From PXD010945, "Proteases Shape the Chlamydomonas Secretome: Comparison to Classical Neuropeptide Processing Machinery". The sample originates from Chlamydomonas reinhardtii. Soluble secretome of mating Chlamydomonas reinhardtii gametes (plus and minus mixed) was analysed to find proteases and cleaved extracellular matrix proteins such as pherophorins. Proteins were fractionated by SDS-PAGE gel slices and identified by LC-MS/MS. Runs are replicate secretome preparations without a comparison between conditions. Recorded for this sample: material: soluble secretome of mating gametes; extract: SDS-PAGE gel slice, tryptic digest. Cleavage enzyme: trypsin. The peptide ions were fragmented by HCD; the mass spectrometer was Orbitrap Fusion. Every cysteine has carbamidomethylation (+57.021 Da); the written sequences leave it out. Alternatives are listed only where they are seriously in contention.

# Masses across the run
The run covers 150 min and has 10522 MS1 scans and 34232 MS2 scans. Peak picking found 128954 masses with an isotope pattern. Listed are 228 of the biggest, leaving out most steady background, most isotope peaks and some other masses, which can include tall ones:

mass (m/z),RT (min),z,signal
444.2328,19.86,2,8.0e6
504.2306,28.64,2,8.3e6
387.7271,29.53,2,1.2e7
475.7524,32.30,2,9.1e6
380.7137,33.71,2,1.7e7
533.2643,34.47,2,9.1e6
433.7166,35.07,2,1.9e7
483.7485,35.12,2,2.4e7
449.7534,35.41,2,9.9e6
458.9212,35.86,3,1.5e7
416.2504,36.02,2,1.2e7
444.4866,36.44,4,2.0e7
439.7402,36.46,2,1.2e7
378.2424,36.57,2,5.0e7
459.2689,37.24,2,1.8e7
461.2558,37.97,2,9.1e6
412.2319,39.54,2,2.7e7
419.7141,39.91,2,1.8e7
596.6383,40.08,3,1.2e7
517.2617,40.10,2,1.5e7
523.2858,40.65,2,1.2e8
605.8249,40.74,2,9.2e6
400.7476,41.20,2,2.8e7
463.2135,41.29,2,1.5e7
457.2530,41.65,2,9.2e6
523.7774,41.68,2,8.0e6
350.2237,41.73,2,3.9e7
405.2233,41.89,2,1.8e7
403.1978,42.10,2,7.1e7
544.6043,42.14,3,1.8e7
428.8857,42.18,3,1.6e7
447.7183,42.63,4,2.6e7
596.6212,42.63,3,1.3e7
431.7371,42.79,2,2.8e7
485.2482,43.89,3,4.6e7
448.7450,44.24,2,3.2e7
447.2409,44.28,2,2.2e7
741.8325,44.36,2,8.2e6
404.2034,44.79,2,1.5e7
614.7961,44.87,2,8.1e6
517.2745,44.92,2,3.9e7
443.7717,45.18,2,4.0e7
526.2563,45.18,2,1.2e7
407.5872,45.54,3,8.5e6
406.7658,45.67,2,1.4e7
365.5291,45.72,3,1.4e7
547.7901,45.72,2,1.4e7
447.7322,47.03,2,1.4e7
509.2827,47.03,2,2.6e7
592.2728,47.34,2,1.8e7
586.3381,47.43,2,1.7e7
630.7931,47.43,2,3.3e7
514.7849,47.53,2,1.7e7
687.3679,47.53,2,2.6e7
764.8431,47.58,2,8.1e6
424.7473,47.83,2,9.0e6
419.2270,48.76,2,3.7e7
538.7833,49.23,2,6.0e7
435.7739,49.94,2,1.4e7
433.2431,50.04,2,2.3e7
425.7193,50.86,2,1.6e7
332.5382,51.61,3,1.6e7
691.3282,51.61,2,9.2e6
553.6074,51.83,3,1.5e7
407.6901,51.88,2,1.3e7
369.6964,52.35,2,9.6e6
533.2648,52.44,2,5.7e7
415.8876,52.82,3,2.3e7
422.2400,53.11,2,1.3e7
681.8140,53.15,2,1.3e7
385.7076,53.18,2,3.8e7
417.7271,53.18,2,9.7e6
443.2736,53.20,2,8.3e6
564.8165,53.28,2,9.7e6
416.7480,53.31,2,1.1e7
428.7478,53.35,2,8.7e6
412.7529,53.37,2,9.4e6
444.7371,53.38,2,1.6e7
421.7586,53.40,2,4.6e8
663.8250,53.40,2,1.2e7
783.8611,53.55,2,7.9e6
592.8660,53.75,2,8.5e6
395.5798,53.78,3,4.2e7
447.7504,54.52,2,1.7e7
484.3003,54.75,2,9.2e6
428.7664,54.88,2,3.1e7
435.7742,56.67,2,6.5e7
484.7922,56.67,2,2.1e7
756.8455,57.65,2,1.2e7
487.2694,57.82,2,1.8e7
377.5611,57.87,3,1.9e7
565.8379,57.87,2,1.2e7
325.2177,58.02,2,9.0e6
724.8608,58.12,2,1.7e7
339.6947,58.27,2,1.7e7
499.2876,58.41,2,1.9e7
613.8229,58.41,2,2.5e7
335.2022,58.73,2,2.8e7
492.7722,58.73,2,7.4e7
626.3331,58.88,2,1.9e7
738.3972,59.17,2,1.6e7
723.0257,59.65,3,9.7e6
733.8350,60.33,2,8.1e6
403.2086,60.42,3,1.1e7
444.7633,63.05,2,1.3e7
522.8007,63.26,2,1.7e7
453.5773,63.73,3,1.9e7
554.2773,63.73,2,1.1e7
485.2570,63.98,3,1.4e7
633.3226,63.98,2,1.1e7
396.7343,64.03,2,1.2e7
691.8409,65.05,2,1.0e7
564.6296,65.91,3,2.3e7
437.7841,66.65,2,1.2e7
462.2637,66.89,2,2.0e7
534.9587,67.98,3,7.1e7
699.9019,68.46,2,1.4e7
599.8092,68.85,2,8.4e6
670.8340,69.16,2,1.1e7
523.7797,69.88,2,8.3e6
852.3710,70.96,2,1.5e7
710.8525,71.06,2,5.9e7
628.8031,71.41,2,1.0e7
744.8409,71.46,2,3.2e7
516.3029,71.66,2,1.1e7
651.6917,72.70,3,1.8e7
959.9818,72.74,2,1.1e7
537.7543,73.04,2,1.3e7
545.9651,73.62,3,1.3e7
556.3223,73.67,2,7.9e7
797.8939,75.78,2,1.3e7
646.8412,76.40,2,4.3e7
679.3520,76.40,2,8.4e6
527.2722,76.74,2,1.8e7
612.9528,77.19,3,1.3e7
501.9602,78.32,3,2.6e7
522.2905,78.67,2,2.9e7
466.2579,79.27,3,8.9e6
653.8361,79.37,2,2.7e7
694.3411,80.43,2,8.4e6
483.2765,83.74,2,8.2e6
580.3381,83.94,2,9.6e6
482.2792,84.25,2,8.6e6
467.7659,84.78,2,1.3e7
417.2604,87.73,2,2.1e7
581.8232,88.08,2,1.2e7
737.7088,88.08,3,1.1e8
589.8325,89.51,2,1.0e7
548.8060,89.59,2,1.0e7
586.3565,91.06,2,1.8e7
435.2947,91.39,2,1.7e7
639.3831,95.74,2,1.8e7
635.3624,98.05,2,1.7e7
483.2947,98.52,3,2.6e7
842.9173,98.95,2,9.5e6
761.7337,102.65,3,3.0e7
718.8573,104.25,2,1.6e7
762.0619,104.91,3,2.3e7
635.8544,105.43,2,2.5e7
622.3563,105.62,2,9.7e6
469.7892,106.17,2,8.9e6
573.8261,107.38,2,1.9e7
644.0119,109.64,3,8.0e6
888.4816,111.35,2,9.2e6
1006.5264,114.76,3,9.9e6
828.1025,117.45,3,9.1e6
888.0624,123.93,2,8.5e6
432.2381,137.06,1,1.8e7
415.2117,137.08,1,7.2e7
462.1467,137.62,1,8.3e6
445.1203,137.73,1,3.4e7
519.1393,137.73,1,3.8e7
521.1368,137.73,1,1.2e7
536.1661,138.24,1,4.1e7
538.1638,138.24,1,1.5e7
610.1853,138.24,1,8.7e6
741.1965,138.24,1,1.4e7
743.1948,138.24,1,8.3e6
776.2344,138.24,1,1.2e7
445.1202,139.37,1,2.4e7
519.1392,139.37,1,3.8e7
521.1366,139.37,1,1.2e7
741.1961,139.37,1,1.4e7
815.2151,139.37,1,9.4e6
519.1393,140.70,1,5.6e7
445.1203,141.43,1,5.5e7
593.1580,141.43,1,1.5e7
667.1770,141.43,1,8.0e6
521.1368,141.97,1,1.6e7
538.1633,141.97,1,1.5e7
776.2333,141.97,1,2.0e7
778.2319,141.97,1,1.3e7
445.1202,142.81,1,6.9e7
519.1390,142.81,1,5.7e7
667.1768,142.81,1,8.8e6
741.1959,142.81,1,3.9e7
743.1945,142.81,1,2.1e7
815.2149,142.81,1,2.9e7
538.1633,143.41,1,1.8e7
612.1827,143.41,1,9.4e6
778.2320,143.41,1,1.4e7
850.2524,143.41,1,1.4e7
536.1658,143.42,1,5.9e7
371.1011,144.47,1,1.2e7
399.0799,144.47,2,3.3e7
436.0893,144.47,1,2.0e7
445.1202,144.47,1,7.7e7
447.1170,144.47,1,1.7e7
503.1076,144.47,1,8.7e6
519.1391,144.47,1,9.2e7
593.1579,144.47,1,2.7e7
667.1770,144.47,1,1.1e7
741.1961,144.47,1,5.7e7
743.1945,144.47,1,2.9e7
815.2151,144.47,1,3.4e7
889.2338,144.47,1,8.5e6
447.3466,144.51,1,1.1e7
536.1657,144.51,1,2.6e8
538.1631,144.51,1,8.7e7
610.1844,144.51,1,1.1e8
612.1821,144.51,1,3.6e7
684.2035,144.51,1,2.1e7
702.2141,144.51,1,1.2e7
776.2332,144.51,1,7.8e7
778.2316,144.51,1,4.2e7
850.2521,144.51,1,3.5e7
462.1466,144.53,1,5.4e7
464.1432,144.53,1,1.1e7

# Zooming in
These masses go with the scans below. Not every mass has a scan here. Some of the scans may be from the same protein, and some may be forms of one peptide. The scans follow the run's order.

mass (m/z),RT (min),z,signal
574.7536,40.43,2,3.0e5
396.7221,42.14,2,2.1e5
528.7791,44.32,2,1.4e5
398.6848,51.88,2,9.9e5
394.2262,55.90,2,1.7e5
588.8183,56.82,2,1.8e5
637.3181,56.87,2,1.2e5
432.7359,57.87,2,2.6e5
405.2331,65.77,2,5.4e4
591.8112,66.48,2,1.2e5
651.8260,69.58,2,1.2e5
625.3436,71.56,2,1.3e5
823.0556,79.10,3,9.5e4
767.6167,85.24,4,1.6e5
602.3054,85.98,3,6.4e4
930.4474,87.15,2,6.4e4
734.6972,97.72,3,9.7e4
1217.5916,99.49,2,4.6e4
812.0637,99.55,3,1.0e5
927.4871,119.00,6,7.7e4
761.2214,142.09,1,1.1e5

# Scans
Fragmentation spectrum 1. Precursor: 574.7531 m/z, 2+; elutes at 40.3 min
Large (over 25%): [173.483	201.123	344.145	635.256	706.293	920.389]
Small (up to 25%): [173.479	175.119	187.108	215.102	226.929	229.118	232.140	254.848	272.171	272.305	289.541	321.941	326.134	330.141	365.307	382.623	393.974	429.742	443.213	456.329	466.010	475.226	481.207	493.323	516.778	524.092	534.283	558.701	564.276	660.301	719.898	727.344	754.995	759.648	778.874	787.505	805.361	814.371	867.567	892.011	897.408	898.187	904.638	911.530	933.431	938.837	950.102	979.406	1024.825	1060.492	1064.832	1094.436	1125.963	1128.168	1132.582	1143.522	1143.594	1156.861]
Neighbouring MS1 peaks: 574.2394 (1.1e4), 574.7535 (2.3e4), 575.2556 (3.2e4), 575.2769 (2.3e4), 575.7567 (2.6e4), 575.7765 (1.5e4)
Explained peaks:
175.119,y1 +R
232.140,y2 +G
475.226,y5 +GAD
635.256,y6 +C
706.293,y7 +A
805.361,y8 +V
920.389,y9 +D
229.118,b2 +DI
344.145,b3 +D
443.213,b4 +V
330.141,y3-NH3
326.134,b3-H2O
201.123,a2
187.108,DV-CO internal
215.102,DV internal
Best candidate: DIDVACGADGR
Est. probability: 99%
Other contenders: none

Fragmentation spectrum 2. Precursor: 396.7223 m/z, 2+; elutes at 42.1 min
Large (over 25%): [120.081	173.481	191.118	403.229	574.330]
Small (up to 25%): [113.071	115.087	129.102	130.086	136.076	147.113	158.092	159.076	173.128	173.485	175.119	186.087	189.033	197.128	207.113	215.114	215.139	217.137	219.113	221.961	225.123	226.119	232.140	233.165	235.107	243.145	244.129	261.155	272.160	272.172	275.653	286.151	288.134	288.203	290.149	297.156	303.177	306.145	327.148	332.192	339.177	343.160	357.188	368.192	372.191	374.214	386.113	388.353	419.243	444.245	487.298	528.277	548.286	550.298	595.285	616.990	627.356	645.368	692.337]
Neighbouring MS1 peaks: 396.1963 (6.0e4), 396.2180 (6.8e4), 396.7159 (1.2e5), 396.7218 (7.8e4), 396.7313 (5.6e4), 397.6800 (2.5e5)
Explained peaks:
175.119,y1 +R
232.140,y2 +G
303.177,y3 +A
374.214,y4 +A
487.298,y5 +L
574.330,y6 +S
645.368,y7 +A
219.113,b2 +FA
306.145,b3 +S
158.092,y1-NH3
215.114,y2-NH3
286.151,y3-NH3
357.188,y4-NH3
627.356,y7-H2O
288.134,b3-H2O
191.118,a2
159.076,AS internal
272.160,ASL internal
120.081,F immonium
Best candidate: FASLAAGR
Est. probability: 99%
Other contenders: none

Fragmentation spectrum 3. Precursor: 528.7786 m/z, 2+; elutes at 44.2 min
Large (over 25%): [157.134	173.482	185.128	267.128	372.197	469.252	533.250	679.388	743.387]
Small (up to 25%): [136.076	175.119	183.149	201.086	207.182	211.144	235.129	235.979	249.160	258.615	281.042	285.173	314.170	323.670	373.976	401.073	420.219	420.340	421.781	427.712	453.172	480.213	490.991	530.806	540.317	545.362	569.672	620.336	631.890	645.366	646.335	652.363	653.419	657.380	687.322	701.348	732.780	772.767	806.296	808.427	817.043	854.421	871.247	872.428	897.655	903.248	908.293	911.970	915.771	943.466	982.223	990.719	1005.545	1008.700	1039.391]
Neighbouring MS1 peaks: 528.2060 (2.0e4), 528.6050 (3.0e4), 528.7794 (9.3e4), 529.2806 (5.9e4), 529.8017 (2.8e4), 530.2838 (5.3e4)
Explained peaks:
175.119,y1 +R
533.250,y4 +PM[+15.9949]N
267.128,y4²⁺
646.335,y5 +L
323.670,y5²⁺
743.387,y6 +P
372.197,y6²⁺
872.428,y7 +E
943.466,y8 +A
185.128,b2 +LA
314.170,b3 +E
469.252,y4-CH4SO
235.129,y4-CH4SO²⁺
258.615,y4-NH3²⁺
679.388,y6-CH4SO
808.427,y7-CH4SO
854.421,y7-H2O
427.712,y7-H2O²⁺
157.134,a2
183.149,PL-CO internal
201.086,AE internal
211.144,PL internal
Best candidate: LAEPLPM[+15.9949]NR
Est. probability: 99%
Other contenders: none

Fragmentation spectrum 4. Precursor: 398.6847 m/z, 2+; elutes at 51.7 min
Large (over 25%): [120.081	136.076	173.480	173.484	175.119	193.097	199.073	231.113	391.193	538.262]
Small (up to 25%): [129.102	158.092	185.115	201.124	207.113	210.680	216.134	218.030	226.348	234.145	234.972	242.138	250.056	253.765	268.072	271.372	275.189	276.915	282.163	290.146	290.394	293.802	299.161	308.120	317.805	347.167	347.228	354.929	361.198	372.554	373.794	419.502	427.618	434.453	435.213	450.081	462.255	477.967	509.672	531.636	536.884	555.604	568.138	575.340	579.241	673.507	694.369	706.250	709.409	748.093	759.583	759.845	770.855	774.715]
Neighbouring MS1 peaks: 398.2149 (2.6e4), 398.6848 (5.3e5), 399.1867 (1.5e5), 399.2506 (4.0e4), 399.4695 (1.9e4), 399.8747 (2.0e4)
Explained peaks: none
Best candidate: not identified

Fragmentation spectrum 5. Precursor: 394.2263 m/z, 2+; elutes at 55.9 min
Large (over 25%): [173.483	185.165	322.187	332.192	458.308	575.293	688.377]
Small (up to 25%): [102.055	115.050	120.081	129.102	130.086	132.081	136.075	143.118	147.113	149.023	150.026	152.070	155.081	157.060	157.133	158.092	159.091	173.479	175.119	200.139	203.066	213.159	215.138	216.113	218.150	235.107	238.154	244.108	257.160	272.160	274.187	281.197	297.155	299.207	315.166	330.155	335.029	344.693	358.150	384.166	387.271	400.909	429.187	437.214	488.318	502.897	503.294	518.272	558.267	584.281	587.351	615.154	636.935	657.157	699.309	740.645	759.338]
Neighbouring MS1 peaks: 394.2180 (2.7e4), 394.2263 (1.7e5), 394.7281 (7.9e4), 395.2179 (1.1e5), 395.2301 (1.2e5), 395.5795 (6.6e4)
Explained peaks:
147.113,y1 +K
218.150,y2 +A
332.192,y3 +N
518.272,y4 +W
575.293,y5 +G
688.377,y6 +L
344.693,y6²⁺
213.159,b2 +VL
129.102,y1-H2O
130.086,y1-NH3
200.139,y2-H2O
315.166,y3-NH3
558.267,y5-NH3
185.165,a2
216.113,GW-CO internal
244.108,GW internal
358.150,GWN internal
429.187,GWNA internal
159.091,W immonium
Best candidate: VLGWNAK
Est. probability: 99%
Other contenders: none

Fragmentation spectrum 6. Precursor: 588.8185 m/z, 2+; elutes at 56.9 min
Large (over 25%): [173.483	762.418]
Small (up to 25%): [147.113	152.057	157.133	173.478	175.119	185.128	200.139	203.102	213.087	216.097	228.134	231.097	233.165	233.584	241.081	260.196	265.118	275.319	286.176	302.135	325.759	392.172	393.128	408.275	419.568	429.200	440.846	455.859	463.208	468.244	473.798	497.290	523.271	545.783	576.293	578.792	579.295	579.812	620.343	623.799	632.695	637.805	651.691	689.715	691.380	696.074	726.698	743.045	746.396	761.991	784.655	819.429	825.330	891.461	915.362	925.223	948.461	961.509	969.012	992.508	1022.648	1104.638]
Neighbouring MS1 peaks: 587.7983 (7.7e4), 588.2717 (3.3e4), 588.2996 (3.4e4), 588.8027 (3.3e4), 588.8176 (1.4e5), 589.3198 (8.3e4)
Explained peaks:
147.113,y1 +K
260.196,y2 +L
620.343,y5 +CTV
691.380,y6 +A
762.418,y7 +A
891.461,y8 +E
992.508,y9 +T
185.128,b2 +LA
286.176,b3 +T
523.271,y10-H2O²⁺
468.244,b5-H2O
157.133,a2
579.812,precursor-H2O²⁺
302.135,ATE internal
Best candidate: LATEAACTVLK
Est. probability: 99%
Other contenders: none

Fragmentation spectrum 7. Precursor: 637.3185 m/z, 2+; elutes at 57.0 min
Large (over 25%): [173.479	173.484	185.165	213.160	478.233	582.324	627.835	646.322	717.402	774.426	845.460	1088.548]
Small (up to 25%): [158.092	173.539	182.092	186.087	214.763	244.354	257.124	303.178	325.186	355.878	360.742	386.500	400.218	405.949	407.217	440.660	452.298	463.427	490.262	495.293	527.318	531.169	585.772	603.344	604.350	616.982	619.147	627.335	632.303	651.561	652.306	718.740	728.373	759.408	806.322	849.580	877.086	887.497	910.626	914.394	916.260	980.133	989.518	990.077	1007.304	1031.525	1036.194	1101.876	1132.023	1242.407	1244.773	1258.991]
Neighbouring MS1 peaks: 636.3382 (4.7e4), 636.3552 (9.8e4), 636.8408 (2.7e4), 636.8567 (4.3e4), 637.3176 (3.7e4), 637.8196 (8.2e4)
Explained peaks:
303.178,y2 +QR
717.402,y6
774.426,y7 +G
845.460,y8 +A
1031.525,y10 +GE
1088.548,y11 +G
186.087,b2 +NA
158.092,a2
Best candidate: NAGGEAGPGFLQR
Est. probability: 99%
Other contenders: none

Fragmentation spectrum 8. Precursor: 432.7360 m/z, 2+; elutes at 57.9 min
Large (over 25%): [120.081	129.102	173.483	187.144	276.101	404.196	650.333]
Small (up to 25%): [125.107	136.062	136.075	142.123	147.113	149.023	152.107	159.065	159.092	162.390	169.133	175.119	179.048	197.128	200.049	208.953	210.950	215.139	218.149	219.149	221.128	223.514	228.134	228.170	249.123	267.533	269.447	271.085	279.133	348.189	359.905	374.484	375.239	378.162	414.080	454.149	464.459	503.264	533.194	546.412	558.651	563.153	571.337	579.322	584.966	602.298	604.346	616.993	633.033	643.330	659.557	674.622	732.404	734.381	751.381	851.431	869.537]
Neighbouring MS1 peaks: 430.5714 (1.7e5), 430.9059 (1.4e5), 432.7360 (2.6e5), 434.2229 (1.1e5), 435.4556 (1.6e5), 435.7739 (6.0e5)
Explained peaks:
179.048,y1 +C
276.101,y2 +P
404.196,y3 +K
503.264,y4 +V
650.333,y5 +F
751.381,y6 +T
215.139,b2 +LT
197.128,b2-H2O
187.144,a2
348.189,TFV internal
375.239,FVK internal
120.081,F immonium
Best candidate: LTFVKPC
Est. probability: 99%
Other contenders: none

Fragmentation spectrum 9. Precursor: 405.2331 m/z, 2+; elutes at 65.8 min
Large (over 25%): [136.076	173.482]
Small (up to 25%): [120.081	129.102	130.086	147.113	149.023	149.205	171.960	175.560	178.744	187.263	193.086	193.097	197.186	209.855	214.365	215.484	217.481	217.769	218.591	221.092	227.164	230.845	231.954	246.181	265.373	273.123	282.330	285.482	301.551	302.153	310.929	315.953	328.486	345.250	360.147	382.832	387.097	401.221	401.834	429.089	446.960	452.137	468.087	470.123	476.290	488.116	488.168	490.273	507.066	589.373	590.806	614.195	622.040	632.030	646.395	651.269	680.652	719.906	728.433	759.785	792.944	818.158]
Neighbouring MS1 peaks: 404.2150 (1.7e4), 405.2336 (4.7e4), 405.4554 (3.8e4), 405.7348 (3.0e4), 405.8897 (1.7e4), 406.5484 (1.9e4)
Explained peaks:
147.113,y1 +K
246.181,y2 +V
345.250,y3 +V
476.290,y4 +M
589.373,y5 +L
646.395,y6 +G
221.092,b2 +YG
129.102,y1-H2O
130.086,y1-NH3
193.097,a2
302.153,GLM internal
401.221,GLMV internal
136.076,Y immonium
Best candidate: YGLMVVK
Est. probability: 99%
Other contenders: none

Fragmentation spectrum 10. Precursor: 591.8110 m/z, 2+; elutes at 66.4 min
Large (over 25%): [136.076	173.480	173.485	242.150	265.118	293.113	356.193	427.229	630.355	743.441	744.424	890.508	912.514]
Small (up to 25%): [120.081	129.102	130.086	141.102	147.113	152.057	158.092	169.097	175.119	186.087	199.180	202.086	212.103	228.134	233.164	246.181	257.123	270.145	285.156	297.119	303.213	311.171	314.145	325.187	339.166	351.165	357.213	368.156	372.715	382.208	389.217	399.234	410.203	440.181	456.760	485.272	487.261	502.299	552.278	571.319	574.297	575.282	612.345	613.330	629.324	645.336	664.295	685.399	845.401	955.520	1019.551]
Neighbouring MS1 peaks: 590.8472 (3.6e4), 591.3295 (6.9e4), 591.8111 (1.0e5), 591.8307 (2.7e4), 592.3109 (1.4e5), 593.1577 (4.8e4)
Explained peaks:
147.113,y1 +K
246.181,y2 +V
502.299,y4 +QQ
630.355,y5 +Q
743.441,y6 +L
890.508,y7 +F
1019.551,y8 +E
293.113,b2 +YE
440.181,b3 +F
129.102,y1-H2O
130.086,y1-NH3
357.213,y3-NH3
485.272,y4-NH3
613.330,y5-NH3
664.295,b5-NH3
265.118,a2
228.134,QV internal
242.150,LQ internal
257.123,QQ internal
356.193,QQV internal
389.217,FLQ internal
120.081,F immonium
136.076,Y immonium
Best candidate: YEFLQQQVK
Est. probability: 99%
Other contenders: none

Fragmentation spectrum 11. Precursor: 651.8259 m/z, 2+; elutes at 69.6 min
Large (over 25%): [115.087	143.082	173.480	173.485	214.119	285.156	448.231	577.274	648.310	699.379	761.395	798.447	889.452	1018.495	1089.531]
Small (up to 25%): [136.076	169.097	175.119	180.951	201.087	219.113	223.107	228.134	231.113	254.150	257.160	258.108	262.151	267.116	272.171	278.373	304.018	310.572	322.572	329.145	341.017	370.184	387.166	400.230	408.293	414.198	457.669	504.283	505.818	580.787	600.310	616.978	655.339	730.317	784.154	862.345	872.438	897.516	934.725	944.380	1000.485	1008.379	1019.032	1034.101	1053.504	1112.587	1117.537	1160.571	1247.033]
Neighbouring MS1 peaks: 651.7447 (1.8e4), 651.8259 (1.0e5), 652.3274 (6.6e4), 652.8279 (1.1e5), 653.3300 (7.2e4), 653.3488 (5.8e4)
Explained peaks:
175.119,y1 +R
262.151,y2 +S
448.231,y3 +W
577.274,y4 +E
648.310,y5 +A
761.395,y6 +L
889.452,y7 +Q
1018.495,y8 +E
1089.531,y9 +A
1160.571,y10 +A
580.787,y10²⁺
143.082,b2 +AA
214.119,b3 +A
285.156,b4 +A
414.198,b5 +E
655.339,b7 +QL
1000.485,y8-H2O
115.087,a2
257.160,a4
201.087,AE internal
258.108,EQ internal
329.145,AEQ internal
387.166,AEW internal
Best candidate: AAAAEQLAEWSR
Est. probability: 99%
Other contenders: none

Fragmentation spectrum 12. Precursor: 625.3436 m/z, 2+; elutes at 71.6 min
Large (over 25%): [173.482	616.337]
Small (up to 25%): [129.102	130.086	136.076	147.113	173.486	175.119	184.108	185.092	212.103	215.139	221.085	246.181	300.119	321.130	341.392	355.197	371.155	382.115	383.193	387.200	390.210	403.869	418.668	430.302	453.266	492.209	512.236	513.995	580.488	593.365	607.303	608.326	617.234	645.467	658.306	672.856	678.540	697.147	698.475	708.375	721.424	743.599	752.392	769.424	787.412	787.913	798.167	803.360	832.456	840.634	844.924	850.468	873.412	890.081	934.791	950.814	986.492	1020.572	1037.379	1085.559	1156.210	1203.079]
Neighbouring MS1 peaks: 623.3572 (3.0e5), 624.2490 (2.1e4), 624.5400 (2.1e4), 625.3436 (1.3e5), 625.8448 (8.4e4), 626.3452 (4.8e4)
Explained peaks:
147.113,y1 +K
246.181,y2 +V
430.302,y4 +AI
593.365,y5 +Y
721.424,y6 +Q
850.468,y7 +E
1020.572,y9 +GL
129.102,y1-H2O
130.086,y1-NH3
832.456,y7-H2O
212.103,b2-H2O
383.193,b4-NH3
512.236,b5-NH3
803.360,b7-NH3
873.412,b8-H2O
986.492,b9-H2O
1085.559,b10-H2O
616.337,precursor-H2O²⁺
492.209,EQYA internal
136.076,Y immonium
Best candidate: QTGLEQYAIVK
Est. probability: 99%
Other contenders: none

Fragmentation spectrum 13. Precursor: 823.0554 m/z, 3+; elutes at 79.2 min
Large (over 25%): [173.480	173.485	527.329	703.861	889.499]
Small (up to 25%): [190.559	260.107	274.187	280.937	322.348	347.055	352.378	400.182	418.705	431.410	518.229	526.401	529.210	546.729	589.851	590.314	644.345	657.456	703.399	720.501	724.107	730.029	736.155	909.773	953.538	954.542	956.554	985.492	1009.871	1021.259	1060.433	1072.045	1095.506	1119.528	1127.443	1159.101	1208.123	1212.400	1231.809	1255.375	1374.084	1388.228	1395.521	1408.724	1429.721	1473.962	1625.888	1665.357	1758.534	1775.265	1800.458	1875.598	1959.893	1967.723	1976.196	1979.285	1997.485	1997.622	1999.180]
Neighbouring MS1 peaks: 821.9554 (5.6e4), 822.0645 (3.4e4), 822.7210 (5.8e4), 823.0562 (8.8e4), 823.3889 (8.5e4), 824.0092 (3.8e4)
Explained peaks: none
Best candidate: no peptide assigned

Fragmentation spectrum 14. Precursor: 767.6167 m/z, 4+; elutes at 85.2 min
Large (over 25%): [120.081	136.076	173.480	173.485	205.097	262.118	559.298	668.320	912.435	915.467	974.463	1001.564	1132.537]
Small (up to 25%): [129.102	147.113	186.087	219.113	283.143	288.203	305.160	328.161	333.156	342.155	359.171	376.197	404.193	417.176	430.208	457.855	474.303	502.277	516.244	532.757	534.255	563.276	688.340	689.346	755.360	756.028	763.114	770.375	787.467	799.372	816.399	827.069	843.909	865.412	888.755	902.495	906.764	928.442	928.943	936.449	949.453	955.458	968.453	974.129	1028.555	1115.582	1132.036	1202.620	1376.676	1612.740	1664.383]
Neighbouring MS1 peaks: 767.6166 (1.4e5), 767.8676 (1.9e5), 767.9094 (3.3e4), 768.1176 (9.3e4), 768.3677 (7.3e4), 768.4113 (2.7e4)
Explained peaks:
147.113,y1 +K
502.277,y4 +HFA
559.298,y5 +G
688.340,y6 +E
816.399,y7 +Q
915.467,y8 +V
1028.555,y9 +L
1115.582,y10 +S
1202.620,y11 +S
1376.676,y13 +SS
770.375,y14²⁺ +Y
843.909,y15²⁺ +F
1132.036,y21²⁺
888.755,y25³⁺
912.435,y26³⁺ +A
974.129,y29³⁺ +GGA
205.097,b2 +FG
262.118,b3 +G
333.156,b4 +A
404.193,b5 +A
129.102,y1-H2O
799.372,y7-NH3
305.160,a4
376.197,a5
763.114,precursor-H2O⁴⁺
186.087,GGA internal
219.113,FA internal
342.155,GHF internal
120.081,F immonium
136.076,Y immonium
974.463,y29³⁺ M+1
1132.537,y21²⁺ M+1
Best candidate: FGGAAADSKPTAGSYFYSSSSLVQEGHFAK
Est. probability: 99%
Other contenders: none

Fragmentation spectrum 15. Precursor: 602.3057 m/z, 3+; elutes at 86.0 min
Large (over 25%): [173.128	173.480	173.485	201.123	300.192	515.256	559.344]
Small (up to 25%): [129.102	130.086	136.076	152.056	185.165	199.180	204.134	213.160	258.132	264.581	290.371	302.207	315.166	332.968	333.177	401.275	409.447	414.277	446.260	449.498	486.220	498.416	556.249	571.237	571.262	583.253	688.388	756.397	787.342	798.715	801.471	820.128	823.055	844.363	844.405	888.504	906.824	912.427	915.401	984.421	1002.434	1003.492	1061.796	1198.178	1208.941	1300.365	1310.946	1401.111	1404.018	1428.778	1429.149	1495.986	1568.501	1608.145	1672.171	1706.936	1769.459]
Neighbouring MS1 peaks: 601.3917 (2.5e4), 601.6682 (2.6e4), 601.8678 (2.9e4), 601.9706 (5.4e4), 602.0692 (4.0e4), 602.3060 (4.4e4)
Explained peaks: none
Best candidate: no peptide assigned
Some peaks fit a peptide that may have been co-isolated: M[+15.9949]SHISTGGGASLELLEGK (3+, m/z 601.64): y2 204.134, y3 333.177, y4 446.260, y5 559.344, y6 688.388, b8 787.342, y7 801.471, b9 844.363, y8 888.504, b10 915.401, b11 1002.434

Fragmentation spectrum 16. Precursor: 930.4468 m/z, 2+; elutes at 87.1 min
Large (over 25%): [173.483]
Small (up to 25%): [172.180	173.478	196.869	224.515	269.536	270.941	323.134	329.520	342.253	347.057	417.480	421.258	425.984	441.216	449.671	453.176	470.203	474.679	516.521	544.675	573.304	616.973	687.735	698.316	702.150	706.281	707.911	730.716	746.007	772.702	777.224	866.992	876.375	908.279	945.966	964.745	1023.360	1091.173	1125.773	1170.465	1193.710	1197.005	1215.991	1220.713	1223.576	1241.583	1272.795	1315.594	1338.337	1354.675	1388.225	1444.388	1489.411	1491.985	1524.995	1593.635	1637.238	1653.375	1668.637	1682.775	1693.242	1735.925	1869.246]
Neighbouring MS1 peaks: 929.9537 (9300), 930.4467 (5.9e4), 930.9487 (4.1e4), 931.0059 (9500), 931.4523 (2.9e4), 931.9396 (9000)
Explained peaks: none
Best candidate: no confident match

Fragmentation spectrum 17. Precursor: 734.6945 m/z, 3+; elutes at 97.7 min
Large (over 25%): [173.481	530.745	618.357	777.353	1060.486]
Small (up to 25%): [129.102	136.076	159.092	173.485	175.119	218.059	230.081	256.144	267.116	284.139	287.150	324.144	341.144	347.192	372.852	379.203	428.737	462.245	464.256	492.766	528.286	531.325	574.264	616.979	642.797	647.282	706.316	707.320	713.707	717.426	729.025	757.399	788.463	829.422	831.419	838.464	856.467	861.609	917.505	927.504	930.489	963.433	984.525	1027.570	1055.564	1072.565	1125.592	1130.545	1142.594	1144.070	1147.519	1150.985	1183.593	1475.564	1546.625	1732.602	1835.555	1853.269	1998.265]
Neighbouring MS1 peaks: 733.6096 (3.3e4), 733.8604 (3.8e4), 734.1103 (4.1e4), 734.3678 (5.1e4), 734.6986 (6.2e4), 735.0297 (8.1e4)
Explained peaks:
175.119,y1 +R
462.245,y3 +TW
706.316,y5 +ED
777.353,y6 +A
963.433,y7 +W
1060.486,y8 +P
530.745,y8²⁺
1147.519,y9 +S
574.264,y9²⁺
757.399,b6
379.203,b6²⁺
856.467,b7 +V
428.737,b7²⁺
927.504,b8 +A
464.256,b8²⁺
984.525,b9 +G
492.766,b9²⁺
1055.564,b10 +A
528.286,b10²⁺
1142.594,b11 +S
287.150,b2-NH3
838.464,b7-H2O
1027.570,a10
729.025,precursor-NH3³⁺
256.144,PW-CO internal
284.139,PW internal
159.092,W immonium
Best candidate: FRPNIEVAGASPWAEDTWR
Est. probability: 99%
Other contenders: none
Probably mixed in: M[+15.9949]FGFVHLYSGQEAVSSGVIR (3+, m/z 734.03): y5 531.325, y6 618.357, y7 717.426, y8 788.463, y9 917.505

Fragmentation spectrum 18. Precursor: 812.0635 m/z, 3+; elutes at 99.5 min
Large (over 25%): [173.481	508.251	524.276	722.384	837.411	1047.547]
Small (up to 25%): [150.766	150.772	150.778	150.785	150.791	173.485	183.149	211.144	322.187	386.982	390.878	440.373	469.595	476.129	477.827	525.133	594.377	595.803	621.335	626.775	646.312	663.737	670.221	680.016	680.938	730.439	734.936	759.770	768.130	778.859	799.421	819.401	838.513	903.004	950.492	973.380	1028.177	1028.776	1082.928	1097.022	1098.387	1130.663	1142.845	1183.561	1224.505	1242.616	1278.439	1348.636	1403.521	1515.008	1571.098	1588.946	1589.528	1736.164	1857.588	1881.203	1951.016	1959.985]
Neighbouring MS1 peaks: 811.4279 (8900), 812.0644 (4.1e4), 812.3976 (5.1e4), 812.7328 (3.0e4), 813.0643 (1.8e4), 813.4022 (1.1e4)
Explained peaks:
322.187,y2 +FR
508.251,y4 +GE
621.335,y5 +L
722.384,y6 +T
837.411,y7 +D
950.492,y8 +L
1047.547,y9 +P
524.276,y9²⁺
646.312,y11²⁺ +DE
1348.636,y12 +G
819.401,y7-H2O
Best candidate: VTTINQATGEAGDEPLDTLGEFR
Est. probability: 90%
Other contenders: none

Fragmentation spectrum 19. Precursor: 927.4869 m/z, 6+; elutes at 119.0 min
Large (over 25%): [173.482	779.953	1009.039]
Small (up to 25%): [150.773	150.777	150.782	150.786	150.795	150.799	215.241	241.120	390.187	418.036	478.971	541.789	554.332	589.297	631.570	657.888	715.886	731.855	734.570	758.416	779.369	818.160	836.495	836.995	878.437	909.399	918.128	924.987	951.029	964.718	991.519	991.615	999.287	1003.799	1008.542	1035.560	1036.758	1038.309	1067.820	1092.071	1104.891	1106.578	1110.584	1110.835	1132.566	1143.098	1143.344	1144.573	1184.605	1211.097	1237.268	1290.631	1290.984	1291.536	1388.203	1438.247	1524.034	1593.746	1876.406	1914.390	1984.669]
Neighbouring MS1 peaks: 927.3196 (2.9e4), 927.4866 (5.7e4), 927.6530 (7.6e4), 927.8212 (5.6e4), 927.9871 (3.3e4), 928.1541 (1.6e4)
Explained peaks: none
Best candidate: not identified

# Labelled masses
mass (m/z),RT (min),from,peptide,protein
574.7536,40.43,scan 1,DIDVACGADGR,ARC
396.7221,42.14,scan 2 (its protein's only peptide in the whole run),FASLAAGR,Major facilitator superfamily (MFS) profile domain-containing protein (A0A2K3CT74) (rests on one peptide)
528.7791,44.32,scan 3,LAEPLPM[+15.9949]NR,ARC
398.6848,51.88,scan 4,unknown,-
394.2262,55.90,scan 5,VLGWNAK,ARC
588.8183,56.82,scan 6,LATEAACTVLK,CCT-theta (A8IF08)
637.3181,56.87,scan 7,NAGGEAGPGFLQR,SRP54-type proteins GTP-binding domain-containing protein (A0A2K3DT85)
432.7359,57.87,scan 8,LTFVKPC,ARC
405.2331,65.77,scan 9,YGLMVVK,CCT-theta (A8IF08)
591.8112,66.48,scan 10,YEFLQQQVK,Transglutaminase-like domain-containing protein (A0A2K3CSZ8)
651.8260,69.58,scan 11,AAAAEQLAEWSR,SRP54-type proteins GTP-binding domain-containing protein (A0A2K3DT85)
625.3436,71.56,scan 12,QTGLEQYAIVK,CCT-theta (A8IF08)
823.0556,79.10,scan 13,unknown,-
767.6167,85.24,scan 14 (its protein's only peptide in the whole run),FGGAAADSKPTAGSYFYSSSSLVQEGHFAK,RSP10 (rests on one peptide)
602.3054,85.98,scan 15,unknown,-
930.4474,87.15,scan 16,unknown,-
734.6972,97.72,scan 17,FRPNIEVAGASPWAEDTWR,ARC
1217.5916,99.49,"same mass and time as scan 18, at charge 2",VTTINQATGEAGDEPLDTLGEFR,ARC
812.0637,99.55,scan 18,VTTINQATGEAGDEPLDTLGEFR,ARC
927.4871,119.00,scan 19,unknown,-
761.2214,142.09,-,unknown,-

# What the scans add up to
- Scans 1, 3, 5, 8, 17 and 18: 6 peptides of MOSC domain-containing protein (ARC, F8UWQ7). These scans cover residues 201-239, 243-249, 254-276 and 280-286 of its 329 residues.
- Scans 6, 9 and 12: 3 peptides of CCT-theta (CHLRE_03g168450v5, A8IF08). These scans cover residues 309-315, 431-441 and 511-521 of its 544 residues.
- Scans 7 and 11: 2 peptides of SRP54-type proteins GTP-binding domain-containing protein (CHLRE_05g241450v5, A0A2K3DT85). These scans cover residues 38-50 and 203-214 of its 381 residues.